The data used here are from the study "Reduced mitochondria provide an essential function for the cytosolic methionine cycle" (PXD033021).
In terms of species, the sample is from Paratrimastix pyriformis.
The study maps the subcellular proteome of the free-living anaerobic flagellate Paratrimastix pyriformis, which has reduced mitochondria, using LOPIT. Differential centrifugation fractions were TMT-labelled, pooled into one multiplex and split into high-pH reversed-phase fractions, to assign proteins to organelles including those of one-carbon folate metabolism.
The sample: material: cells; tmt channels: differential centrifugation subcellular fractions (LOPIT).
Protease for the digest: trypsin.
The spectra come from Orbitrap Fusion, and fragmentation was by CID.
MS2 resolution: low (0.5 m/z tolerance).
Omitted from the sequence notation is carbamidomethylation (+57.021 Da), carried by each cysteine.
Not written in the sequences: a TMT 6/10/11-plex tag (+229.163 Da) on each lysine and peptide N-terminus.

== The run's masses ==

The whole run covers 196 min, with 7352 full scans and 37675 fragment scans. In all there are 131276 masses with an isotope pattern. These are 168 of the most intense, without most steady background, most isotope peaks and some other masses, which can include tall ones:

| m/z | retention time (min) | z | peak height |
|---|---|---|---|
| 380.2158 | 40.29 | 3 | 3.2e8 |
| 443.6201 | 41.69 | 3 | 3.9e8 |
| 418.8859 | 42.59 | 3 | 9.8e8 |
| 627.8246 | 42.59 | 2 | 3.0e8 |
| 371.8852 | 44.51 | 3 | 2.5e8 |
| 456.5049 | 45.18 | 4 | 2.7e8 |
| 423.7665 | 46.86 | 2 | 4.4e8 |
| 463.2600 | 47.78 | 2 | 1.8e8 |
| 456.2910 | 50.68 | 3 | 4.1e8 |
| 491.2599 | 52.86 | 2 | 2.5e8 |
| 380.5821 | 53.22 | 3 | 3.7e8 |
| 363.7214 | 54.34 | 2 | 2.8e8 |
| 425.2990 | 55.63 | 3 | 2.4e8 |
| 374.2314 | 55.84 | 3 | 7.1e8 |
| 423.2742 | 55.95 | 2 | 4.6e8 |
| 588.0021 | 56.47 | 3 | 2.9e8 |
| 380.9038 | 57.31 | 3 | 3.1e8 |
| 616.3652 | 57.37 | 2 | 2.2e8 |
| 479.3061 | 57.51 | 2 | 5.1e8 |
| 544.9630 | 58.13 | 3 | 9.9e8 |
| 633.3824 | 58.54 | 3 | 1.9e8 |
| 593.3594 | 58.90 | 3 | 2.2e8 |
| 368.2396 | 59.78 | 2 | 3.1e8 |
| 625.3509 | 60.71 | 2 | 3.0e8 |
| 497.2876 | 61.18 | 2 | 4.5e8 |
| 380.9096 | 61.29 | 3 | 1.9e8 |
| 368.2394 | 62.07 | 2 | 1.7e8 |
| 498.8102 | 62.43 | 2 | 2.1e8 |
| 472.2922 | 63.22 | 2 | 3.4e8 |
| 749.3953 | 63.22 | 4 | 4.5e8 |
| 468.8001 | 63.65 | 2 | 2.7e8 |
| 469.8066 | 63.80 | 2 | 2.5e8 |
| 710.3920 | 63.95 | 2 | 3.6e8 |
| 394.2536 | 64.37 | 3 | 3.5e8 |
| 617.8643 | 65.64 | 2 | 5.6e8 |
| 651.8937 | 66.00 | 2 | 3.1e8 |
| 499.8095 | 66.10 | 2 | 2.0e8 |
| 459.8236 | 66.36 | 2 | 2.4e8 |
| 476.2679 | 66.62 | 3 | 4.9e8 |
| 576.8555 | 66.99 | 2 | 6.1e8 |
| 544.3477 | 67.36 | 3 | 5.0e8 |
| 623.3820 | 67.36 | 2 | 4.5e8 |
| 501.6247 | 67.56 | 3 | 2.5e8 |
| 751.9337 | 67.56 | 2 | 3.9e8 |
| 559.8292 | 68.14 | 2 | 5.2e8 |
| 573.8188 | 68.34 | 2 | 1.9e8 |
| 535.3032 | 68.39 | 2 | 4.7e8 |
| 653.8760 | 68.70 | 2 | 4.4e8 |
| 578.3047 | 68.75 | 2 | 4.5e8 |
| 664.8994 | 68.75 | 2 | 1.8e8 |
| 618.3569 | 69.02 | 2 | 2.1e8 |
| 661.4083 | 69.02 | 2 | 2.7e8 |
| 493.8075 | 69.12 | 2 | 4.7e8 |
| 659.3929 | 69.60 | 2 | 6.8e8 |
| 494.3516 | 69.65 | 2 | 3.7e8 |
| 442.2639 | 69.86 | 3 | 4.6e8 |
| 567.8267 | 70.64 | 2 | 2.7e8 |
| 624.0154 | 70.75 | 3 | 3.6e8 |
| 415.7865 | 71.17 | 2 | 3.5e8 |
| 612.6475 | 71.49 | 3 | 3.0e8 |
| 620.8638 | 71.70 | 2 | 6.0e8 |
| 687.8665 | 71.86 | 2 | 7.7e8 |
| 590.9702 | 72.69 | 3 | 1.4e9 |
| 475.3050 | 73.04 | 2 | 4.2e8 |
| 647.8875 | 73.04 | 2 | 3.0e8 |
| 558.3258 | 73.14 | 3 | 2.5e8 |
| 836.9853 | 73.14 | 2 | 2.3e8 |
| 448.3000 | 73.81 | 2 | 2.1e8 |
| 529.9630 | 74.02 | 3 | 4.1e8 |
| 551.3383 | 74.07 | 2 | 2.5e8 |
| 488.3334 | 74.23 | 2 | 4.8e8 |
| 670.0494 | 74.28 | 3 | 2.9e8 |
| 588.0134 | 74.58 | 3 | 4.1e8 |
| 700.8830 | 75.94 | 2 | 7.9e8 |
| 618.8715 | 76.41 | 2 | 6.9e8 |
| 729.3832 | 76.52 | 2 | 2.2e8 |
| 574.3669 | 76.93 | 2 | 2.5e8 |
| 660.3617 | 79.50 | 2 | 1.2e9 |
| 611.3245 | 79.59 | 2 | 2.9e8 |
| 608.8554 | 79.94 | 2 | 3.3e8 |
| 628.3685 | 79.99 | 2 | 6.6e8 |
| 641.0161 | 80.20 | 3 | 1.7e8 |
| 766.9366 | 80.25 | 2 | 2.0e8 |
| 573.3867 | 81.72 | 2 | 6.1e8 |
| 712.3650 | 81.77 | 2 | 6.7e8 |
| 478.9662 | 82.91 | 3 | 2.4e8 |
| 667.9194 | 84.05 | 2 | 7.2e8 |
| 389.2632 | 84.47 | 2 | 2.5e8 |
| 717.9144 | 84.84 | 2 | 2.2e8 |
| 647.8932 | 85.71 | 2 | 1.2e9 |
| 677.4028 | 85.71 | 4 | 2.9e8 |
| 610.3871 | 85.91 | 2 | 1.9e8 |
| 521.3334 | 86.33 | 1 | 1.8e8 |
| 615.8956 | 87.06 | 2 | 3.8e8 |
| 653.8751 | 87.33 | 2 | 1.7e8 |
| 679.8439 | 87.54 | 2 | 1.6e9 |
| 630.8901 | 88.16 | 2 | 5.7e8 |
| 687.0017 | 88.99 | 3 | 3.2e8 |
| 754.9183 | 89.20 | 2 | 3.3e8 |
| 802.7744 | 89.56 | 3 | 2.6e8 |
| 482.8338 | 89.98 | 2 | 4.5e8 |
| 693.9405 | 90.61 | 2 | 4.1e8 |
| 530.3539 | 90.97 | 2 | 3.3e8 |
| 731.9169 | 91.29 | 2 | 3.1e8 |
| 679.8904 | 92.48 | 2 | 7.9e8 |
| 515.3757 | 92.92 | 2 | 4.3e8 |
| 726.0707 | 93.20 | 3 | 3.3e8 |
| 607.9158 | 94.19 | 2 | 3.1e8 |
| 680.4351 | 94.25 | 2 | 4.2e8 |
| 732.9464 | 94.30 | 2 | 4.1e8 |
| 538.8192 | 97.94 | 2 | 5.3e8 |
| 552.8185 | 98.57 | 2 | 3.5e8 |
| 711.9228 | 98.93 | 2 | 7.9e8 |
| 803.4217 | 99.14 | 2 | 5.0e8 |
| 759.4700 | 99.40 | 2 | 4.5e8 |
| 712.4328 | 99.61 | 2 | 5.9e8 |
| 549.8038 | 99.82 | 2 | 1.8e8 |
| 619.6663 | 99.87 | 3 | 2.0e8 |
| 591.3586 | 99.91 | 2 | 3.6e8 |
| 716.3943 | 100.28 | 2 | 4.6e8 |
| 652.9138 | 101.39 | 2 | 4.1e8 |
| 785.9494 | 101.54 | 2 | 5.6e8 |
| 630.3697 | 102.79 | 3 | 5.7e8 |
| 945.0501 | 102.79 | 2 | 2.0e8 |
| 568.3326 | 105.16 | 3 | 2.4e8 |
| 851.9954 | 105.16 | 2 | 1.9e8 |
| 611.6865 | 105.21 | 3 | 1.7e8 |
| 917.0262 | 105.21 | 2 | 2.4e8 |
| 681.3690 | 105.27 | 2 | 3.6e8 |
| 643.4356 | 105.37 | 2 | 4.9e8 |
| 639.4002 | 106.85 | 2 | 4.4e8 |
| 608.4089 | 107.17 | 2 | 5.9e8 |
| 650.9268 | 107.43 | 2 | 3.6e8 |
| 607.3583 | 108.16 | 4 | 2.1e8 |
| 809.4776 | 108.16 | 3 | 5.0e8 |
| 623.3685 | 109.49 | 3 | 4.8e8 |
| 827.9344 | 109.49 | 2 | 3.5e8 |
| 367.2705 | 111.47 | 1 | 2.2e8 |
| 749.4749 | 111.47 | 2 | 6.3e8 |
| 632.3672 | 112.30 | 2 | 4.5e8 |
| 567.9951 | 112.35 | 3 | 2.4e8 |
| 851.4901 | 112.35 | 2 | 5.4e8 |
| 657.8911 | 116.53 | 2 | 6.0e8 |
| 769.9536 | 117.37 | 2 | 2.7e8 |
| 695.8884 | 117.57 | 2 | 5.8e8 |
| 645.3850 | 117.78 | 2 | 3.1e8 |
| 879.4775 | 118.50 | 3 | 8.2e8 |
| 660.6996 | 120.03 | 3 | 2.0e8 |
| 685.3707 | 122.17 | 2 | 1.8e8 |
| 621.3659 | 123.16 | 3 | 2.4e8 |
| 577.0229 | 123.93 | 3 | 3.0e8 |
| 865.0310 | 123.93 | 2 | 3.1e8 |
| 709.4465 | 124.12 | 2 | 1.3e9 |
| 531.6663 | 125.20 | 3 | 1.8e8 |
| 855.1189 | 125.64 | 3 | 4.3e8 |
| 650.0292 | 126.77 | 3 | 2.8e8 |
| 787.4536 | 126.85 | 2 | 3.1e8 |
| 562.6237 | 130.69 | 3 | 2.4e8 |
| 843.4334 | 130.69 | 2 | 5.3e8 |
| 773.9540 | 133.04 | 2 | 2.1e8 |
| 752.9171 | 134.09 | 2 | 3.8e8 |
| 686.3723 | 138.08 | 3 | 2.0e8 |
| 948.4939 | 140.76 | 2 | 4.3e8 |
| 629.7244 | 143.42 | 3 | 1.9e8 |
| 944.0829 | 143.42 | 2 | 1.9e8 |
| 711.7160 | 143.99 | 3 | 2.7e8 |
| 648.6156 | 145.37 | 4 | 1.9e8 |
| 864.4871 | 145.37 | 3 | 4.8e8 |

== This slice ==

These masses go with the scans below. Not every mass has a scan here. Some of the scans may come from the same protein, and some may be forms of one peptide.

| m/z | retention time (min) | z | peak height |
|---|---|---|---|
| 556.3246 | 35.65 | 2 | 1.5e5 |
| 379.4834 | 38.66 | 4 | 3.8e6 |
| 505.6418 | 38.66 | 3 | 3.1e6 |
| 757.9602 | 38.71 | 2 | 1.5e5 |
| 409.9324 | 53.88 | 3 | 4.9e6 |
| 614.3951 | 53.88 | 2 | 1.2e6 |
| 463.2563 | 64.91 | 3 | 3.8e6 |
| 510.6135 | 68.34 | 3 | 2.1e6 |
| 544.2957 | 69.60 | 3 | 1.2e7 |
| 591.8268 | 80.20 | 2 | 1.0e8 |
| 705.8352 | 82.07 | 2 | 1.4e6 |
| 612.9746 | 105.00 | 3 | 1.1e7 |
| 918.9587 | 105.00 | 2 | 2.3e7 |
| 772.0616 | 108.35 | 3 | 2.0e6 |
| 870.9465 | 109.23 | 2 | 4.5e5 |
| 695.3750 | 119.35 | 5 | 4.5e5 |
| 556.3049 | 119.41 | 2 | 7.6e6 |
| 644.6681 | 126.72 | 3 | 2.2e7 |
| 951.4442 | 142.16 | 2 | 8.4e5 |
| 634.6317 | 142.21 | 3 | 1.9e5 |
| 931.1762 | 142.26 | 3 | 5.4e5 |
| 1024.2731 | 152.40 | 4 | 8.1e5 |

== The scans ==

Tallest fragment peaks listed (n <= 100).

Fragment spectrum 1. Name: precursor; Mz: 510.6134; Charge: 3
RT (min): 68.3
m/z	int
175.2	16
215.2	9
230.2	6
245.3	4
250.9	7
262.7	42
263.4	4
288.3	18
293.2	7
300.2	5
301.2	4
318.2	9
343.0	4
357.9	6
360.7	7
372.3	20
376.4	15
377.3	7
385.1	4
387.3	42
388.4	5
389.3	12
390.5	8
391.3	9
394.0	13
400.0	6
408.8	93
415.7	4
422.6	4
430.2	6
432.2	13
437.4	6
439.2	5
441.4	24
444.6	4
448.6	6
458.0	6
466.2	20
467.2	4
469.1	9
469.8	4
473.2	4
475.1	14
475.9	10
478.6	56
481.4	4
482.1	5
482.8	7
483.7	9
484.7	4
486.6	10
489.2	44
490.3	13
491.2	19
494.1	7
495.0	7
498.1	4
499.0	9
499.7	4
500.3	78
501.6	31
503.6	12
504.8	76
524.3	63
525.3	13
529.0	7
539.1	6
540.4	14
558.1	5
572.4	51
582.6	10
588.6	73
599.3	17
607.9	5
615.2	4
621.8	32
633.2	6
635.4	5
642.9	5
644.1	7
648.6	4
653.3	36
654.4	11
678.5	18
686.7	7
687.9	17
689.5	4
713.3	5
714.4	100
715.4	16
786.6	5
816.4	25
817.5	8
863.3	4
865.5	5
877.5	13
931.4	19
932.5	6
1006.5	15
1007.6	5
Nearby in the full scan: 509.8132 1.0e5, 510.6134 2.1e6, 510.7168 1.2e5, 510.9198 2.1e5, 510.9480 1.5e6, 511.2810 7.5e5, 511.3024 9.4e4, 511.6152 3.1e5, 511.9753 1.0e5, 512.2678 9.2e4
Top candidate: AAQVDYEHVIR
Match confidence: 99%
Could also be: none in contention
Source protein: S-adenosylmethionine synthase (PAPYR_3833, A0ABQ8UNS9)
Explained peaks: 175.2 (y1), 288.3 (y2), 387.3 (y3), 524.3 (y4), 262.7 (y4++), 653.3 (y5), 816.4 (y6), 408.8 (y6++), 931.4 (y7), 466.2 (y7++), 372.3 (b2), 500.3 (b3), 599.3 (b4), 714.4 (b5), 877.5 (b6), 1006.5 (b7), 572.4 (b8++), 621.8 (b9++), 678.5 (b10++), 504.8 (prec-H2O+++), 388.4 (y3 isotope), 525.3 (y4 isotope), 654.4 (y5 isotope), 715.4 (b5 isotope), 817.5 (y6 isotope), 932.5 (y7 isotope), 1007.6 (b7 isotope)

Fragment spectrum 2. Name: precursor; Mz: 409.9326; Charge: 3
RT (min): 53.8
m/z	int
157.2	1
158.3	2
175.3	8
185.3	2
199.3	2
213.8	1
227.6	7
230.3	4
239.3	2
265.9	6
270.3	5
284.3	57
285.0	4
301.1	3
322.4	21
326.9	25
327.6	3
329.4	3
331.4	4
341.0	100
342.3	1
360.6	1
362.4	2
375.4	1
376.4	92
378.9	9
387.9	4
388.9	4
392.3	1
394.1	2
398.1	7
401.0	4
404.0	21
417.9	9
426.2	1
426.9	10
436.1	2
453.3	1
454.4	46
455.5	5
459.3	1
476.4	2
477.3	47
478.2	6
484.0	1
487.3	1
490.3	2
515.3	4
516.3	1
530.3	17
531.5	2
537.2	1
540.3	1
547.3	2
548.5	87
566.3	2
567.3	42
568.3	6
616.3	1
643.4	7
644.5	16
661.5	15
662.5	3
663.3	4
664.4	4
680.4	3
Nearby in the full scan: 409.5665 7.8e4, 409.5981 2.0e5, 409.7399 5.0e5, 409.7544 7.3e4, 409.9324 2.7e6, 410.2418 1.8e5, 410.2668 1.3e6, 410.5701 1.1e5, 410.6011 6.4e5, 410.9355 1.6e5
Top candidate: SHLLATK
Match confidence: 98%
Could also be: none in contention
Source protein: S-adenosylmethionine synthase (PAPYR_3833, A0ABQ8UNS9)
Explained peaks: 477.3 (y2), 548.5 (y3), 661.5 (y4), 331.4 (y4++), 387.9 (y5++), 454.4 (b2), 567.3 (b3), 284.3 (b3++), 680.4 (b4), 341.0 (b4++), 426.9 (b6++), 530.3 (y3-H2O), 644.5 (y4-NH3), 322.4 (y4-H2O++), 378.9 (y5-H2O++), 417.9 (b6-H2O++), 376.4 (y1 or b5++), 404.0 (prec-H2O+++), 455.5 (b2 isotope), 478.2 (y2 isotope), 531.5 (y3-H2O isotope), 568.3 (b3 isotope)

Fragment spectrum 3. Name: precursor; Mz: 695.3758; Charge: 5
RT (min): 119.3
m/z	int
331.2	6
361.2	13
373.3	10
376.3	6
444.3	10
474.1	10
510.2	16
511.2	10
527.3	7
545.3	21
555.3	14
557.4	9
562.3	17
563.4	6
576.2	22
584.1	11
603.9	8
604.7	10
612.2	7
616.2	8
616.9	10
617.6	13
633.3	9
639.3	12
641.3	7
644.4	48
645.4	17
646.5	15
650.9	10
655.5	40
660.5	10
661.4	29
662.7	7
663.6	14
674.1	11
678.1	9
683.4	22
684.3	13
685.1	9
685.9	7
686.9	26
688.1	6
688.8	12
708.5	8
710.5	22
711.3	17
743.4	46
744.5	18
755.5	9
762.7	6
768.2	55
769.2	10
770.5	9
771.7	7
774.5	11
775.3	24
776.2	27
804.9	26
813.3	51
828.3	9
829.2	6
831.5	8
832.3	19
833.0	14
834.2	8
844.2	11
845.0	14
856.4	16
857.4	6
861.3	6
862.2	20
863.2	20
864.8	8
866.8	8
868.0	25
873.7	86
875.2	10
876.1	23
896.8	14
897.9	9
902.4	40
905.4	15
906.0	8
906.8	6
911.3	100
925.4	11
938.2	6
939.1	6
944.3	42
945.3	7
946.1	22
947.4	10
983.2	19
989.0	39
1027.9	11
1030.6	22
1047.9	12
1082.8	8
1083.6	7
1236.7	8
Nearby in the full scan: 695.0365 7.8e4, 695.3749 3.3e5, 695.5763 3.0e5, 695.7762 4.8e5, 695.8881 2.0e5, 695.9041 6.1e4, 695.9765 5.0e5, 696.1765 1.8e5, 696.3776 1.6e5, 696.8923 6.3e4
Top candidate: VDTVVISTQHAEDVSNEVLRPALMEHVVR
Match confidence: 99%
Could also be: none in contention
Source protein: S-adenosylmethionine synthase (PAPYR_3833, A0ABQ8UNS9)
Explained peaks: 373.3 (y3), 510.2 (y4), 639.3 (y5), 770.5 (y6), 1082.8 (y19++), 768.2 (y20+++), 944.3 (y25+++), 444.3 (b2), 545.3 (b3), 644.4 (b4), 743.4 (b5), 856.4 (b6), 755.5 (b12++), 813.3 (b13++), 906.0 (b15++), 527.3 (b3-H2O), 655.5 (b10++ or y17+++), 645.4 (b4 isotope), 744.5 (b5 isotope), 857.4 (b6 isotope)

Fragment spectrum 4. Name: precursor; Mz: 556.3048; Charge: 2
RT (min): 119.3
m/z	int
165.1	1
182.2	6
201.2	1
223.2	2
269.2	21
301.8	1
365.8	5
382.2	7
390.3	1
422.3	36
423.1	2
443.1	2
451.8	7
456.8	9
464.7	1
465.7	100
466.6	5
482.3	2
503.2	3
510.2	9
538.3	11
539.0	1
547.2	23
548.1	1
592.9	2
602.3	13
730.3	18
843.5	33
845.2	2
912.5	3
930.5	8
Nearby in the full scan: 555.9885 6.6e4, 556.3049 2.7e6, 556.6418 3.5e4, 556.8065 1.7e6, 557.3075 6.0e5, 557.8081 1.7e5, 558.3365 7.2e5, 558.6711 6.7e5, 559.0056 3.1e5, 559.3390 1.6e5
Top candidate: CLVQLSY
Match confidence: 99%
Could also be: none in contention
Source protein: S-adenosylmethionine synthase (PAPYR_3833, A0ABQ8UNS9)
Explained peaks: 182.2 (y1), 269.2 (y2), 382.2 (y3), 510.2 (y4), 503.2 (b2), 602.3 (b3), 730.3 (b4), 843.5 (b5), 930.5 (b6), 912.5 (b6-H2O), 547.2 (prec-H2O++)

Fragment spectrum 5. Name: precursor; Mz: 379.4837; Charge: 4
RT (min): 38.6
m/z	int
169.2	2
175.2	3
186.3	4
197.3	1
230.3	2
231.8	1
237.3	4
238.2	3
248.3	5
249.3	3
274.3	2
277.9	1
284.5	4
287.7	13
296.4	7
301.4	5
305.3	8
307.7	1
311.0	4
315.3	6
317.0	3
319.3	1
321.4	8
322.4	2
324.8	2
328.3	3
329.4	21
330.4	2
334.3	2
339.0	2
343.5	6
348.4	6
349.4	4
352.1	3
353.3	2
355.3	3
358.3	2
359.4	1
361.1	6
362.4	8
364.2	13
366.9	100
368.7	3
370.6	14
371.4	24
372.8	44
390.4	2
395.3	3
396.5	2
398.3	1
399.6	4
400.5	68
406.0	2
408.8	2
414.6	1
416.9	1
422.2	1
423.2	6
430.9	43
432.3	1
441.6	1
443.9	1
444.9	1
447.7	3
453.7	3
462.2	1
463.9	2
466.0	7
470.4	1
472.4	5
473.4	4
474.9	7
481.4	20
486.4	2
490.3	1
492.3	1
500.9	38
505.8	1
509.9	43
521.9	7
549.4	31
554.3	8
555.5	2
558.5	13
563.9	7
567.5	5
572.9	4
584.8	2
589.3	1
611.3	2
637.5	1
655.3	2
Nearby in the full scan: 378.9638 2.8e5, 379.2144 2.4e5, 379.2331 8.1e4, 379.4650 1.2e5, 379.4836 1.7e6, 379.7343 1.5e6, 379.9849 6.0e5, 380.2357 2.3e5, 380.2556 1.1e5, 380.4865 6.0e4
Top candidate: VAPGTHRPVPVR
Match confidence: 99%
Could also be: none in contention
Source protein: S-adenosylmethionine synthase (PAPYR_3833, A0ABQ8UNS9)
Explained peaks: 175.2 (y1), 274.3 (y2), 371.4 (y3), 567.5 (y5), 430.9 (y7++), 287.7 (y7+++), 481.4 (y8++), 321.4 (y8+++), 509.9 (y9++), 558.5 (y10++), 372.8 (y10+++), 329.4 (b1), 400.5 (b2), 301.4 (a1), 549.4 (y5-H2O or y10-H2O++)

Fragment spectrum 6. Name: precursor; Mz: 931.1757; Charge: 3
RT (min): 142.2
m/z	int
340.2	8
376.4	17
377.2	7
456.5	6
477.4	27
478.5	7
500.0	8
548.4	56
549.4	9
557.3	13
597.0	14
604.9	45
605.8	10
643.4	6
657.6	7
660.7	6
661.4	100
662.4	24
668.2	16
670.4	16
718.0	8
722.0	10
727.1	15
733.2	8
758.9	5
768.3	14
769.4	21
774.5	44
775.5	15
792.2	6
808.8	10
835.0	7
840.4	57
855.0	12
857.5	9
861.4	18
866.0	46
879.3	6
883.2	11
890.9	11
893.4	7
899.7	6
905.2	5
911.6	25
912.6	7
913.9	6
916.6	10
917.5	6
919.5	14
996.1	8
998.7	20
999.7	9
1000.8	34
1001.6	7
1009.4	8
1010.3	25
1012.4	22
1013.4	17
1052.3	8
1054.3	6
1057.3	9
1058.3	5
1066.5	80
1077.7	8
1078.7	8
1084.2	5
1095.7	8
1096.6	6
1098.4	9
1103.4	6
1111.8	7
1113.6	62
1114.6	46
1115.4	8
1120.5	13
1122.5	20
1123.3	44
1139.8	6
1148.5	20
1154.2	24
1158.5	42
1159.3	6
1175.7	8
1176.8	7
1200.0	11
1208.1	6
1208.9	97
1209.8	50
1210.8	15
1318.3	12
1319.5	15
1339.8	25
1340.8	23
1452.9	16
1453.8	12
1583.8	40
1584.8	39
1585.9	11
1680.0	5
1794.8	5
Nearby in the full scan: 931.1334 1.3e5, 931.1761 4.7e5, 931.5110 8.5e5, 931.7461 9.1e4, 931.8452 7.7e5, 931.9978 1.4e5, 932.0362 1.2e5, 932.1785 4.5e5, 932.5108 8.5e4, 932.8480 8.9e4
Compared with scan 2, the neutral mass is about 1563.73 Da heavier. Recurring here: that scan's y2, y3 and y4. Shifted by that mass, divided by the ion's charge: that scan's b3++ to 1066.5 (b17++ here), b4++ to 1122.5 (b18++ here).
Top candidate: FGYATNETPELMPLSHLLATK
Match confidence: 99%
Could also be: none in contention
Source protein: S-adenosylmethionine synthase (PAPYR_3833, A0ABQ8UNS9)
Explained peaks: 376.4 (y1), 477.4 (y2), 548.4 (y3), 661.4 (y4), 774.5 (y5), 911.6 (y6), 456.5 (y6++), 998.7 (y7), 500.0 (y7++), 1111.8 (y8), 604.9 (y9++), 1339.8 (y10), 1452.9 (y11), 840.4 (y13++), 890.9 (y14++), 1098.4 (y18++), 769.4 (b5), 1113.6 (b8), 557.3 (b8++), 1583.8 (b12), 1009.4 (b16++), 1066.5 (b17++), 1122.5 (b18++), 1158.5 (b19++), 643.4 (y4-H2O), 1000.8 (b16-H2O++), 1057.3 (b17-H2O++), 670.4 (y10++ or b10++), 727.1 (y11++ or b11++), 1012.4 (y16++ or b7), 1208.9 (y9 or b20++), 478.5 (y2 isotope), 549.4 (y3 isotope), 662.4 (y4 isotope), 775.5 (y5 isotope), 912.6 (y6 isotope), 999.7 (y7 isotope), 1114.6 (b8 isotope), 1340.8 (y10 isotope), 1453.8 (y11 isotope), 1584.8 (b12 isotope)

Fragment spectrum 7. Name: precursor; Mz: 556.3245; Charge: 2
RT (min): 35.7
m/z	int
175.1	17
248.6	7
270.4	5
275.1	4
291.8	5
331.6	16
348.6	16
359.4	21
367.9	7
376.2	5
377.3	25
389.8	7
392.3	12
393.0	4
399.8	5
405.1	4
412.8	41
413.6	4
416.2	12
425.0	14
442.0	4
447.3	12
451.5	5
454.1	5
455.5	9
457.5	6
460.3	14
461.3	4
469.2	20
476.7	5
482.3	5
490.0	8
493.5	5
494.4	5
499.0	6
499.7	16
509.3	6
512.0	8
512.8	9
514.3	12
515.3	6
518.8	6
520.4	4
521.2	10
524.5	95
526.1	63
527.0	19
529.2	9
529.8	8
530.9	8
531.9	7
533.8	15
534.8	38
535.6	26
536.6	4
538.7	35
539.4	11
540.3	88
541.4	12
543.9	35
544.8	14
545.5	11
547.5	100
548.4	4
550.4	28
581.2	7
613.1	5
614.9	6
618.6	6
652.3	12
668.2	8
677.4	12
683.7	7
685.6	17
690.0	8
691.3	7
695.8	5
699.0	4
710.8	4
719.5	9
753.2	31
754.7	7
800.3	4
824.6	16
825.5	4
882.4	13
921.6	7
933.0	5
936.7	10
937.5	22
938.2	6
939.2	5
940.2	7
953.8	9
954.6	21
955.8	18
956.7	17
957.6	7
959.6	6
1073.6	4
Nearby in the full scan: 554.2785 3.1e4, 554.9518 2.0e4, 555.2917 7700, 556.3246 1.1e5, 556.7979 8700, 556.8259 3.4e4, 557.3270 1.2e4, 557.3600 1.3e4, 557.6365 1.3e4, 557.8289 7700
Top candidate: ETVHGALR
Match confidence: 40%
Could also be: none of these (60%)
Source protein: Uncharacterized protein (PAPYR_2931, A0ABQ8UPF3), if the peptide is right
Explained peaks: 175.1 (y1), 416.2 (y4), 652.3 (y6), 460.3 (b2), 824.6 (b6), 412.8 (b6++), 937.5 (b7), 359.4 (y3 or b1), 377.3 (y7++ or b5++), 753.2 (y7 or b5), 547.5 (prec-H2O++), 461.3 (b2 isotope), 825.5 (b6 isotope)

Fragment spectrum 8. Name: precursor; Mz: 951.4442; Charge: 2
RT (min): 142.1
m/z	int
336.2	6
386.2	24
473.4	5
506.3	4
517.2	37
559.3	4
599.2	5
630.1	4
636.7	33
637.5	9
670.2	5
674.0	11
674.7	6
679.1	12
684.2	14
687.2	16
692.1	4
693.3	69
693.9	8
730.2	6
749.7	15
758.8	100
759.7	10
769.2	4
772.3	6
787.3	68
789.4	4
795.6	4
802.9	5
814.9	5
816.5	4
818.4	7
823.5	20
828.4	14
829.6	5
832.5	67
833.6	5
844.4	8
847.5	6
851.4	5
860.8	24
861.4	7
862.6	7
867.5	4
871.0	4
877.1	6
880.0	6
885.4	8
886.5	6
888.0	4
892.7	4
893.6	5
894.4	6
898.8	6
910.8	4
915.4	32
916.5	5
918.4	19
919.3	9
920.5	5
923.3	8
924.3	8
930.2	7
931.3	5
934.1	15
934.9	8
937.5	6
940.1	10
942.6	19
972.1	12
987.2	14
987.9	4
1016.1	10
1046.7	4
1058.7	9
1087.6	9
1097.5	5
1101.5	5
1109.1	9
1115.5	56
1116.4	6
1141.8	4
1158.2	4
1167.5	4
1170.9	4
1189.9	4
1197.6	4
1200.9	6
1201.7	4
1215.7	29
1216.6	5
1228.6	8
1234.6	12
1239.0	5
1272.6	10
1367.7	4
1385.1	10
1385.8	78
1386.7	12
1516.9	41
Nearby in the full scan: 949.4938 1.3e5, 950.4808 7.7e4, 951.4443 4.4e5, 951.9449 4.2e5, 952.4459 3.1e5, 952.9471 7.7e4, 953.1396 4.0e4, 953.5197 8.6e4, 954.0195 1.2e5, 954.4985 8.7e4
Top candidate: AEEDIGAGDQGIMFGY
Match confidence: 99%
Could also be: none in contention
Source protein: S-adenosylmethionine synthase (PAPYR_3833, A0ABQ8UNS9)
Explained peaks: 386.2 (y3), 517.2 (y4), 687.2 (y6), 987.2 (y9), 1115.5 (y11), 1228.6 (y12), 559.3 (b3), 787.3 (b5), 844.4 (b6), 915.4 (b7), 1087.6 (b9), 1215.7 (b10), 1272.6 (b11), 1385.8 (b12), 1516.9 (b13), 1097.5 (y11-H2O), 769.2 (b5-H2O), 1197.6 (b10-H2O), 1367.7 (b12-H2O), 816.5 (a6), 942.6 (prec-H2O++), 916.5 (b7 isotope), 1116.4 (y11 isotope), 1216.6 (b10 isotope), 1386.7 (b12 isotope)

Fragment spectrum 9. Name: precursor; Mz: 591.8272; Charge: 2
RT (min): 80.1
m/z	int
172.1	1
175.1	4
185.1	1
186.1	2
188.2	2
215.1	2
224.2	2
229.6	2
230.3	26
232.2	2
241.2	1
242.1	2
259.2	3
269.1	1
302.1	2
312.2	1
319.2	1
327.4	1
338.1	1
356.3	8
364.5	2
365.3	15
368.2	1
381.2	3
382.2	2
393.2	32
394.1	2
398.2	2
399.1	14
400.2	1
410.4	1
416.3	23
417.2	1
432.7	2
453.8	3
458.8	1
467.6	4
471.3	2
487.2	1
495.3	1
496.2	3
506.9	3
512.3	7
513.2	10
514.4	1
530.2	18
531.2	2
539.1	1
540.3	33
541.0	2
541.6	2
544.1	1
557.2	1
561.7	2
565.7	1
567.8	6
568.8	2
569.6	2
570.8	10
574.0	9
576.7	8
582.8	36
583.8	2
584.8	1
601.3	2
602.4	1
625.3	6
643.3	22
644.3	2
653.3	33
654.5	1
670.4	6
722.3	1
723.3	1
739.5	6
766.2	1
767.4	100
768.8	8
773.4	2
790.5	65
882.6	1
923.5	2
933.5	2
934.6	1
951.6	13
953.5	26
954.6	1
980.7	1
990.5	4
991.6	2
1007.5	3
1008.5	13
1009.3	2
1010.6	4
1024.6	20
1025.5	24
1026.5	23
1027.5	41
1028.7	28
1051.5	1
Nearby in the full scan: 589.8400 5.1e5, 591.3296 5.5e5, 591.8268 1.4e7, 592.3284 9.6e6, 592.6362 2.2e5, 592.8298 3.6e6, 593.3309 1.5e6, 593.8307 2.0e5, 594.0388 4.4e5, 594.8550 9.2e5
Top candidate: YFINPSGR
Match confidence: 99%
Could also be: none in contention
Source protein: S-adenosylmethionine synthase (PAPYR_3833, A0ABQ8UNS9)
Explained peaks: 175.1 (y1), 232.2 (y2), 416.3 (y4), 530.2 (y5), 643.3 (y6), 790.5 (y7), 393.2 (b1), 540.3 (b2), 653.3 (b3), 767.4 (b4), 951.6 (b6), 1008.5 (b7), 215.1 (y2-NH3), 302.1 (y3-NH3), 398.2 (y4-H2O), 399.1 (y4-NH3), 513.2 (y5-NH3), 990.5 (b7-H2O), 365.3 (a1), 739.5 (a4), 582.8 (prec-H2O++), 394.1 (b1 isotope), 400.2 (y4-NH3 isotope), 417.2 (y4 isotope), 514.4 (y5-NH3 isotope), 531.2 (y5 isotope), 644.3 (y6 isotope), 654.5 (b3 isotope)

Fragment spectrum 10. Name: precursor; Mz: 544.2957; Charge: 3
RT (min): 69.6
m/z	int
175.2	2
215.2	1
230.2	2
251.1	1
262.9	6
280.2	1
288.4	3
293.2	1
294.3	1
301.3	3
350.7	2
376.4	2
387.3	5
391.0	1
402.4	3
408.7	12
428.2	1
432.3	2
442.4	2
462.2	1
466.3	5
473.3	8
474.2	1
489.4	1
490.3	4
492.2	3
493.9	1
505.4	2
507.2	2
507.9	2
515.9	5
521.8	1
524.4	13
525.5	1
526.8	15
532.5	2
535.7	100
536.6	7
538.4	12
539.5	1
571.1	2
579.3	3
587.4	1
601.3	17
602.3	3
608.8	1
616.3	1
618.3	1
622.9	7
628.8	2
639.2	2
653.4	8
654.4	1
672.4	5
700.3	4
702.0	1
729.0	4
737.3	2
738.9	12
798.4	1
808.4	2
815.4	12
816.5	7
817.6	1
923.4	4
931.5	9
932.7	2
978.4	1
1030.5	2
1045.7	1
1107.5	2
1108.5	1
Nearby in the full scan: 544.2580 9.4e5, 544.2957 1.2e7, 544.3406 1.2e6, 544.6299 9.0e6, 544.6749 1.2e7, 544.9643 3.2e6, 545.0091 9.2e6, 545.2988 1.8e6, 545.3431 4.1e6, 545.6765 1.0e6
Against scan 1, this peptide measures about 101.05 Da heavier. The peaks in common include that scan's y2, y3, y4, y4++, y5, y7 and y7++. Moved by the same mass: that scan's b2 to 473.3 (b3 here), b3 to 601.3 (b4 here), b4 to 700.3 (b5 here), b5 to 815.4 (b6 here), b7 to 1107.5 (b8 here).
Top candidate: TAAQVDYEHVIR
Match confidence: 99%
Could also be: none in contention
Source protein: S-adenosylmethionine synthase (PAPYR_3833, A0ABQ8UNS9)
Explained peaks: 288.4 (y2), 387.3 (y3), 524.4 (y4), 262.9 (y4++), 653.4 (y5), 931.5 (y7), 466.3 (y7++), 515.9 (y8++), 402.4 (b2), 473.3 (b3), 601.3 (b4), 700.3 (b5), 815.4 (b6), 1107.5 (b8), 622.9 (b9++), 729.0 (b11++), 538.4 (prec-H2O+++), 474.2 (b3 isotope), 525.5 (y4 isotope), 602.3 (b4 isotope), 654.4 (y5 isotope), 1108.5 (b8 isotope)

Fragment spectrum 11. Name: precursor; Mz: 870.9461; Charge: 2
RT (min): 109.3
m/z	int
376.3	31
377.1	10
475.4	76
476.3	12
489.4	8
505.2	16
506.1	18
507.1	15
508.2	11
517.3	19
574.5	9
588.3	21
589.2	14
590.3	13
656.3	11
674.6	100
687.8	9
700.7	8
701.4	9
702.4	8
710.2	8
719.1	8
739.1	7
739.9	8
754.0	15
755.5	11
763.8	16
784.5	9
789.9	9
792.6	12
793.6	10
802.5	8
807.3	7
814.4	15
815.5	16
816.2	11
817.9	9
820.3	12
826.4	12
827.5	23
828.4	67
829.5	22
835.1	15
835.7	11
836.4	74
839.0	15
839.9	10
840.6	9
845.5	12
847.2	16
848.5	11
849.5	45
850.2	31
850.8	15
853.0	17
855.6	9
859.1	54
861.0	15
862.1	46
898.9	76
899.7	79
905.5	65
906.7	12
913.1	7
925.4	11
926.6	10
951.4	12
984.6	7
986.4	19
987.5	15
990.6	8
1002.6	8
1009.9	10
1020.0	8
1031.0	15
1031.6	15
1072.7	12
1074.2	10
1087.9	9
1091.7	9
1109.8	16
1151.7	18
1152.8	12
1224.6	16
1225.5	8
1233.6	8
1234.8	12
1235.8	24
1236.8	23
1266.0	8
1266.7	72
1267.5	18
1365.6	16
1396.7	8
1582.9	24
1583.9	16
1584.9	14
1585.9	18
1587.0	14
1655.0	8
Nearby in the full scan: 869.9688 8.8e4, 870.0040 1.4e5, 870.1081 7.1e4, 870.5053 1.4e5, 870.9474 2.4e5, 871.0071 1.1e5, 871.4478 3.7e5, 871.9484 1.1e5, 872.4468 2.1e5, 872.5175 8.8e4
Top candidate: TGEGFDWEN(deam)VK
Match confidence: 99%
Could also be: none in contention
Source protein: S-adenosylmethionine synthase (PAPYR_3833, A0ABQ8UNS9)
Explained peaks: 376.3 (y1), 475.4 (y2), 905.5 (y5), 1224.6 (y8), 517.3 (b3), 574.5 (b4), 836.4 (b6), 1151.7 (b8), 1266.7 (b9), 1365.6 (b10), 701.4 (y4-H2O), 1002.6 (y6-H2O), 489.4 (a3), 862.1 (prec-H2O++), 377.1 (y1 isotope), 476.3 (y2 isotope), 906.7 (y5 isotope), 1152.8 (b8 isotope), 1225.5 (y8 isotope), 1267.5 (b9 isotope)

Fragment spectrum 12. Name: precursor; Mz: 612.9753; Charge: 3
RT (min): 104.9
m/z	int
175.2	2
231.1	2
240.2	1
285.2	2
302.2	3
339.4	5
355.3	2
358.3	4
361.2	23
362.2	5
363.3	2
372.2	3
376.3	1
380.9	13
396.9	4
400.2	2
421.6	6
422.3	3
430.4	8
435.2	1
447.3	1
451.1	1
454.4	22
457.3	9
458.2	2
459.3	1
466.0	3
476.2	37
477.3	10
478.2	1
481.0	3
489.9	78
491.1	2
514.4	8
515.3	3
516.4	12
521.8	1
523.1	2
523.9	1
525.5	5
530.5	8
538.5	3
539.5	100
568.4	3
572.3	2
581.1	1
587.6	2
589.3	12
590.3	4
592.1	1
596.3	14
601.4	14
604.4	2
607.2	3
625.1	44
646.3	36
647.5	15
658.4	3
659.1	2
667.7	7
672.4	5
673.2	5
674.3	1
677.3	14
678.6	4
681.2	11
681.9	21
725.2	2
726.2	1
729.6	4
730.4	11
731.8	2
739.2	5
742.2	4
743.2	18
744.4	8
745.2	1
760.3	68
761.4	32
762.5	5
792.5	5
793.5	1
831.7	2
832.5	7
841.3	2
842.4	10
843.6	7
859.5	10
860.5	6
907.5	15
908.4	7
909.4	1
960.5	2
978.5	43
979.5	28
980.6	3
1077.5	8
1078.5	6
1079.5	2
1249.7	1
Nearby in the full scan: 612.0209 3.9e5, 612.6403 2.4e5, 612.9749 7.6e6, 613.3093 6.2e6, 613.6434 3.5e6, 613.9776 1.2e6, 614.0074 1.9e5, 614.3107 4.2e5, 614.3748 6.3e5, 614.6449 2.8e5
Top candidate: QVGYDDAVNGIDWR
Match confidence: 99%
Could also be: none in contention
Source protein: S-adenosylmethionine synthase (PAPYR_3833, A0ABQ8UNS9)
Explained peaks: 175.2 (y1), 361.2 (y2), 476.2 (y3), 589.3 (y4), 646.3 (y5), 760.3 (y6), 380.9 (y6++), 859.5 (y7), 430.4 (y7++), 466.0 (y8++), 358.3 (b1), 457.3 (b2), 677.3 (b4), 792.5 (b5), 907.5 (b6), 454.4 (b6++), 978.5 (b7), 489.9 (b7++), 1077.5 (b8), 539.5 (b8++), 596.3 (b9++), 625.1 (b10++), 681.2 (b11++), 743.2 (y6-NH3), 530.5 (b8-H2O++), 672.4 (b11-H2O++), 362.2 (y2 isotope), 477.3 (y3 isotope), 590.3 (y4 isotope), 744.4 (y6-NH3 isotope), 761.4 (y6 isotope), 793.5 (b5 isotope), 860.5 (y7 isotope), 908.4 (b6 isotope), 979.5 (b7 isotope), 1078.5 (b8 isotope)

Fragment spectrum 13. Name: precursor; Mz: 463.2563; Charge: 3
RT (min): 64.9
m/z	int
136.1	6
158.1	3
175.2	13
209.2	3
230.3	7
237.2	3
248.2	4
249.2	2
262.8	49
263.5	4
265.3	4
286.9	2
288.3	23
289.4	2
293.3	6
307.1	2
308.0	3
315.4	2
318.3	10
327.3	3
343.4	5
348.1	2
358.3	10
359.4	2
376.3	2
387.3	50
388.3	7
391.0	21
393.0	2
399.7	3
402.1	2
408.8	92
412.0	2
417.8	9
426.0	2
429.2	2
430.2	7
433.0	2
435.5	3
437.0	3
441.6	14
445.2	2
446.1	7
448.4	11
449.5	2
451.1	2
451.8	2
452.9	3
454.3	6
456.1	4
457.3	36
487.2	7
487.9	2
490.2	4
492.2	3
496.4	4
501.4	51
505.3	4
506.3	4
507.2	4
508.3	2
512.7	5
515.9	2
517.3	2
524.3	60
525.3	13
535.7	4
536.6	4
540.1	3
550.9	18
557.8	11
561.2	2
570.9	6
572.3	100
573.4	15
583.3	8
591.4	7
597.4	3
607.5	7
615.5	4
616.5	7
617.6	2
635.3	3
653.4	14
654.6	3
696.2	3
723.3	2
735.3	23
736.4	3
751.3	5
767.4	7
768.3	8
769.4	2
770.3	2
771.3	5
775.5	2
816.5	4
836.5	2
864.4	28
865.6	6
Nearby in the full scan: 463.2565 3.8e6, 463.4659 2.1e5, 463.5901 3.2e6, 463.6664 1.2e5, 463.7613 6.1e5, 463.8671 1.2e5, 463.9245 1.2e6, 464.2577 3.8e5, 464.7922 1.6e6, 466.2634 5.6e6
Against scan 1, the neutral mass is about 142.07 Da lighter. Recurring here: that scan's y1, y2, y3, y4, y4++, y5, y6 and y6++. Moved by the same mass, divided by the ion's charge: scan 1's b3 to 358.3 (b1 here), b5 to 572.3 (b3 here), b6 to 735.3 (b4 here), b7 to 864.4 (b5 here), b8++ to 501.4 (b6++ here).
Top candidate: QVDYEHVIR
Match confidence: 99%
Could also be: none in contention
Source protein: S-adenosylmethionine synthase (PAPYR_3833, A0ABQ8UNS9)
Explained peaks: 175.2 (y1), 288.3 (y2), 387.3 (y3), 524.3 (y4), 262.8 (y4++), 653.4 (y5), 816.5 (y6), 408.8 (y6++), 358.3 (b1), 572.3 (b3), 735.3 (b4), 864.4 (b5), 501.4 (b6++), 550.9 (b7++), 318.3 (y5-H2O++), 136.1 (Y immonium), 359.4 (b1 isotope), 388.3 (y3 isotope), 525.3 (y4 isotope), 573.4 (b3 isotope), 654.6 (y5 isotope), 736.4 (b4 isotope), 865.6 (b5 isotope)

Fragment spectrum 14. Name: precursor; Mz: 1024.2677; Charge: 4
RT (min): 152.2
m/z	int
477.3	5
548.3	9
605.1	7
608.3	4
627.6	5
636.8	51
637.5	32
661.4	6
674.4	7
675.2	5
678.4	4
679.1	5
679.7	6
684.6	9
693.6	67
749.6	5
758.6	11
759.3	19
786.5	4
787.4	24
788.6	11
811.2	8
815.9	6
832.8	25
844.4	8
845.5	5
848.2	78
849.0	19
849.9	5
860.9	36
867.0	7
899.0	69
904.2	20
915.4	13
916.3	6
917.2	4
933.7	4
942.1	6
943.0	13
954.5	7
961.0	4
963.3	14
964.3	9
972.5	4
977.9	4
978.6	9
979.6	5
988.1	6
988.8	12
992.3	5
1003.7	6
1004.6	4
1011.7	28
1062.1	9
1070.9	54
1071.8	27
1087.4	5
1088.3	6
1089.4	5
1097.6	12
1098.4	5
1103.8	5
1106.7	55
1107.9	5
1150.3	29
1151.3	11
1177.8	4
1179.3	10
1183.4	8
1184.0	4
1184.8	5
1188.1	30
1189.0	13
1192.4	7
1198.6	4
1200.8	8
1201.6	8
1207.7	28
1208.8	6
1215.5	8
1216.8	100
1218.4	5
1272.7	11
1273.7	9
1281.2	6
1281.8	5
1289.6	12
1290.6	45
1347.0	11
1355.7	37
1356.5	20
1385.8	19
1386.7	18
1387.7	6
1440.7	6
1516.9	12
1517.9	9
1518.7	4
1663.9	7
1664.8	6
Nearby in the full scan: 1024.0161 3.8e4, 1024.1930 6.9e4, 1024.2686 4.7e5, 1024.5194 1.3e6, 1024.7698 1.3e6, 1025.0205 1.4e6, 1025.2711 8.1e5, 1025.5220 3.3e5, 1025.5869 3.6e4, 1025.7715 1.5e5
Relative to scan 6, the neutral mass is about 1302.54 Da heavier. The peaks in common include that scan's y2, y3 and y4.
Top candidate: AEEDIGAGDQGIMFGYATNETPELM(ox)PLSHLLATK
Match confidence: 99%
Could also be: none in contention
Source protein: S-adenosylmethionine synthase (PAPYR_3833, A0ABQ8UNS9)
Explained peaks: 477.3 (y2), 548.3 (y3), 661.4 (y4), 1355.7 (y10), 678.4 (y10++), 848.2 (y13++), 963.3 (y15++), 1070.9 (y17++), 811.2 (y20+++), 1289.6 (y21++), 904.2 (y22+++), 674.4 (b4), 787.4 (b5), 844.4 (b6), 915.4 (b7), 972.5 (b8), 1087.4 (b9), 1215.5 (b10), 1272.7 (b11), 636.8 (b11++), 1385.8 (b12), 693.6 (b12++), 1516.9 (b13), 1663.9 (b14), 1150.3 (b20++), 1200.8 (b21++), 759.3 (a5 or b13++), 845.5 (b6 isotope), 916.3 (b7 isotope), 1273.7 (b11 isotope), 1386.7 (b12 isotope), 1517.9 (b13 isotope), 1664.8 (b14 isotope)

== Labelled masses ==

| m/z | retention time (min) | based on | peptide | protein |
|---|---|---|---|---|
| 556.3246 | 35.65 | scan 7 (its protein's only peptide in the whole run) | ETVHGALR (only a guess) | Uncharacterized protein (A0ABQ8UPF3), if the peptide is right (rests on one peptide) |
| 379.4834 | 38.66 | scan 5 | VAPGTHRPVPVR | S-adenosylmethionine synthase (A0ABQ8UNS9) |
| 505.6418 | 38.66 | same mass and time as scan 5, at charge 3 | VAPGTHRPVPVR | S-adenosylmethionine synthase (A0ABQ8UNS9) |
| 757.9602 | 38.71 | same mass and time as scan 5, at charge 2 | VAPGTHRPVPVR | S-adenosylmethionine synthase (A0ABQ8UNS9) |
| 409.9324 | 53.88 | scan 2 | SHLLATK | S-adenosylmethionine synthase (A0ABQ8UNS9) |
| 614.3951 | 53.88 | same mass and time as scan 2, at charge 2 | SHLLATK | S-adenosylmethionine synthase (A0ABQ8UNS9) |
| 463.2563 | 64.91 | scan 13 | QVDYEHVIR | S-adenosylmethionine synthase (A0ABQ8UNS9) |
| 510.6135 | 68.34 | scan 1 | AAQVDYEHVIR | S-adenosylmethionine synthase (A0ABQ8UNS9) |
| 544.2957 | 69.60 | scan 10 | TAAQVDYEHVIR | S-adenosylmethionine synthase (A0ABQ8UNS9) |
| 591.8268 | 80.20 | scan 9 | YFINPSGR | S-adenosylmethionine synthase (A0ABQ8UNS9) |
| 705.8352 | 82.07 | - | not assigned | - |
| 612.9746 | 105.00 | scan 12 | QVGYDDAVNGIDWR | S-adenosylmethionine synthase (A0ABQ8UNS9) |
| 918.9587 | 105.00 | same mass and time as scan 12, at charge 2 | QVGYDDAVNGIDWR | S-adenosylmethionine synthase (A0ABQ8UNS9) |
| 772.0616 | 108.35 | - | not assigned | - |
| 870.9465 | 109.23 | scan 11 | TGEGFDWEN(deam)VK | S-adenosylmethionine synthase (A0ABQ8UNS9) |
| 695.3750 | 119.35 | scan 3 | VDTVVISTQHAEDVSNEVLRPALMEHVVR | S-adenosylmethionine synthase (A0ABQ8UNS9) |
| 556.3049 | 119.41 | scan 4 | CLVQLSY | S-adenosylmethionine synthase (A0ABQ8UNS9) |
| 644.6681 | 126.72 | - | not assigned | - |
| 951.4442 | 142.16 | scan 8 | AEEDIGAGDQGIMFGY | S-adenosylmethionine synthase (A0ABQ8UNS9) |
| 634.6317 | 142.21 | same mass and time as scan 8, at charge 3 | AEEDIGAGDQGIMFGY | S-adenosylmethionine synthase (A0ABQ8UNS9) |
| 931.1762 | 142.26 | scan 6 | FGYATNETPELMPLSHLLATK | S-adenosylmethionine synthase (A0ABQ8UNS9) |
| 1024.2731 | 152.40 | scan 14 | AEEDIGAGDQGIMFGYATNETPELM(ox)PLSHLLATK | S-adenosylmethionine synthase (A0ABQ8UNS9) |

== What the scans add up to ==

- Scans 1, 2, 3, 4, 5, 6, 8, 9, 10, 11, 12, 13 and 14: 13 peptides of S-adenosylmethionine synthase (PAPYR_3833, A0ABQ8UNS9). These scans cover residues 64-75, 80-93, 117-150, 181-221, 235-242, 307-313 and 376-386 of its 392 residues.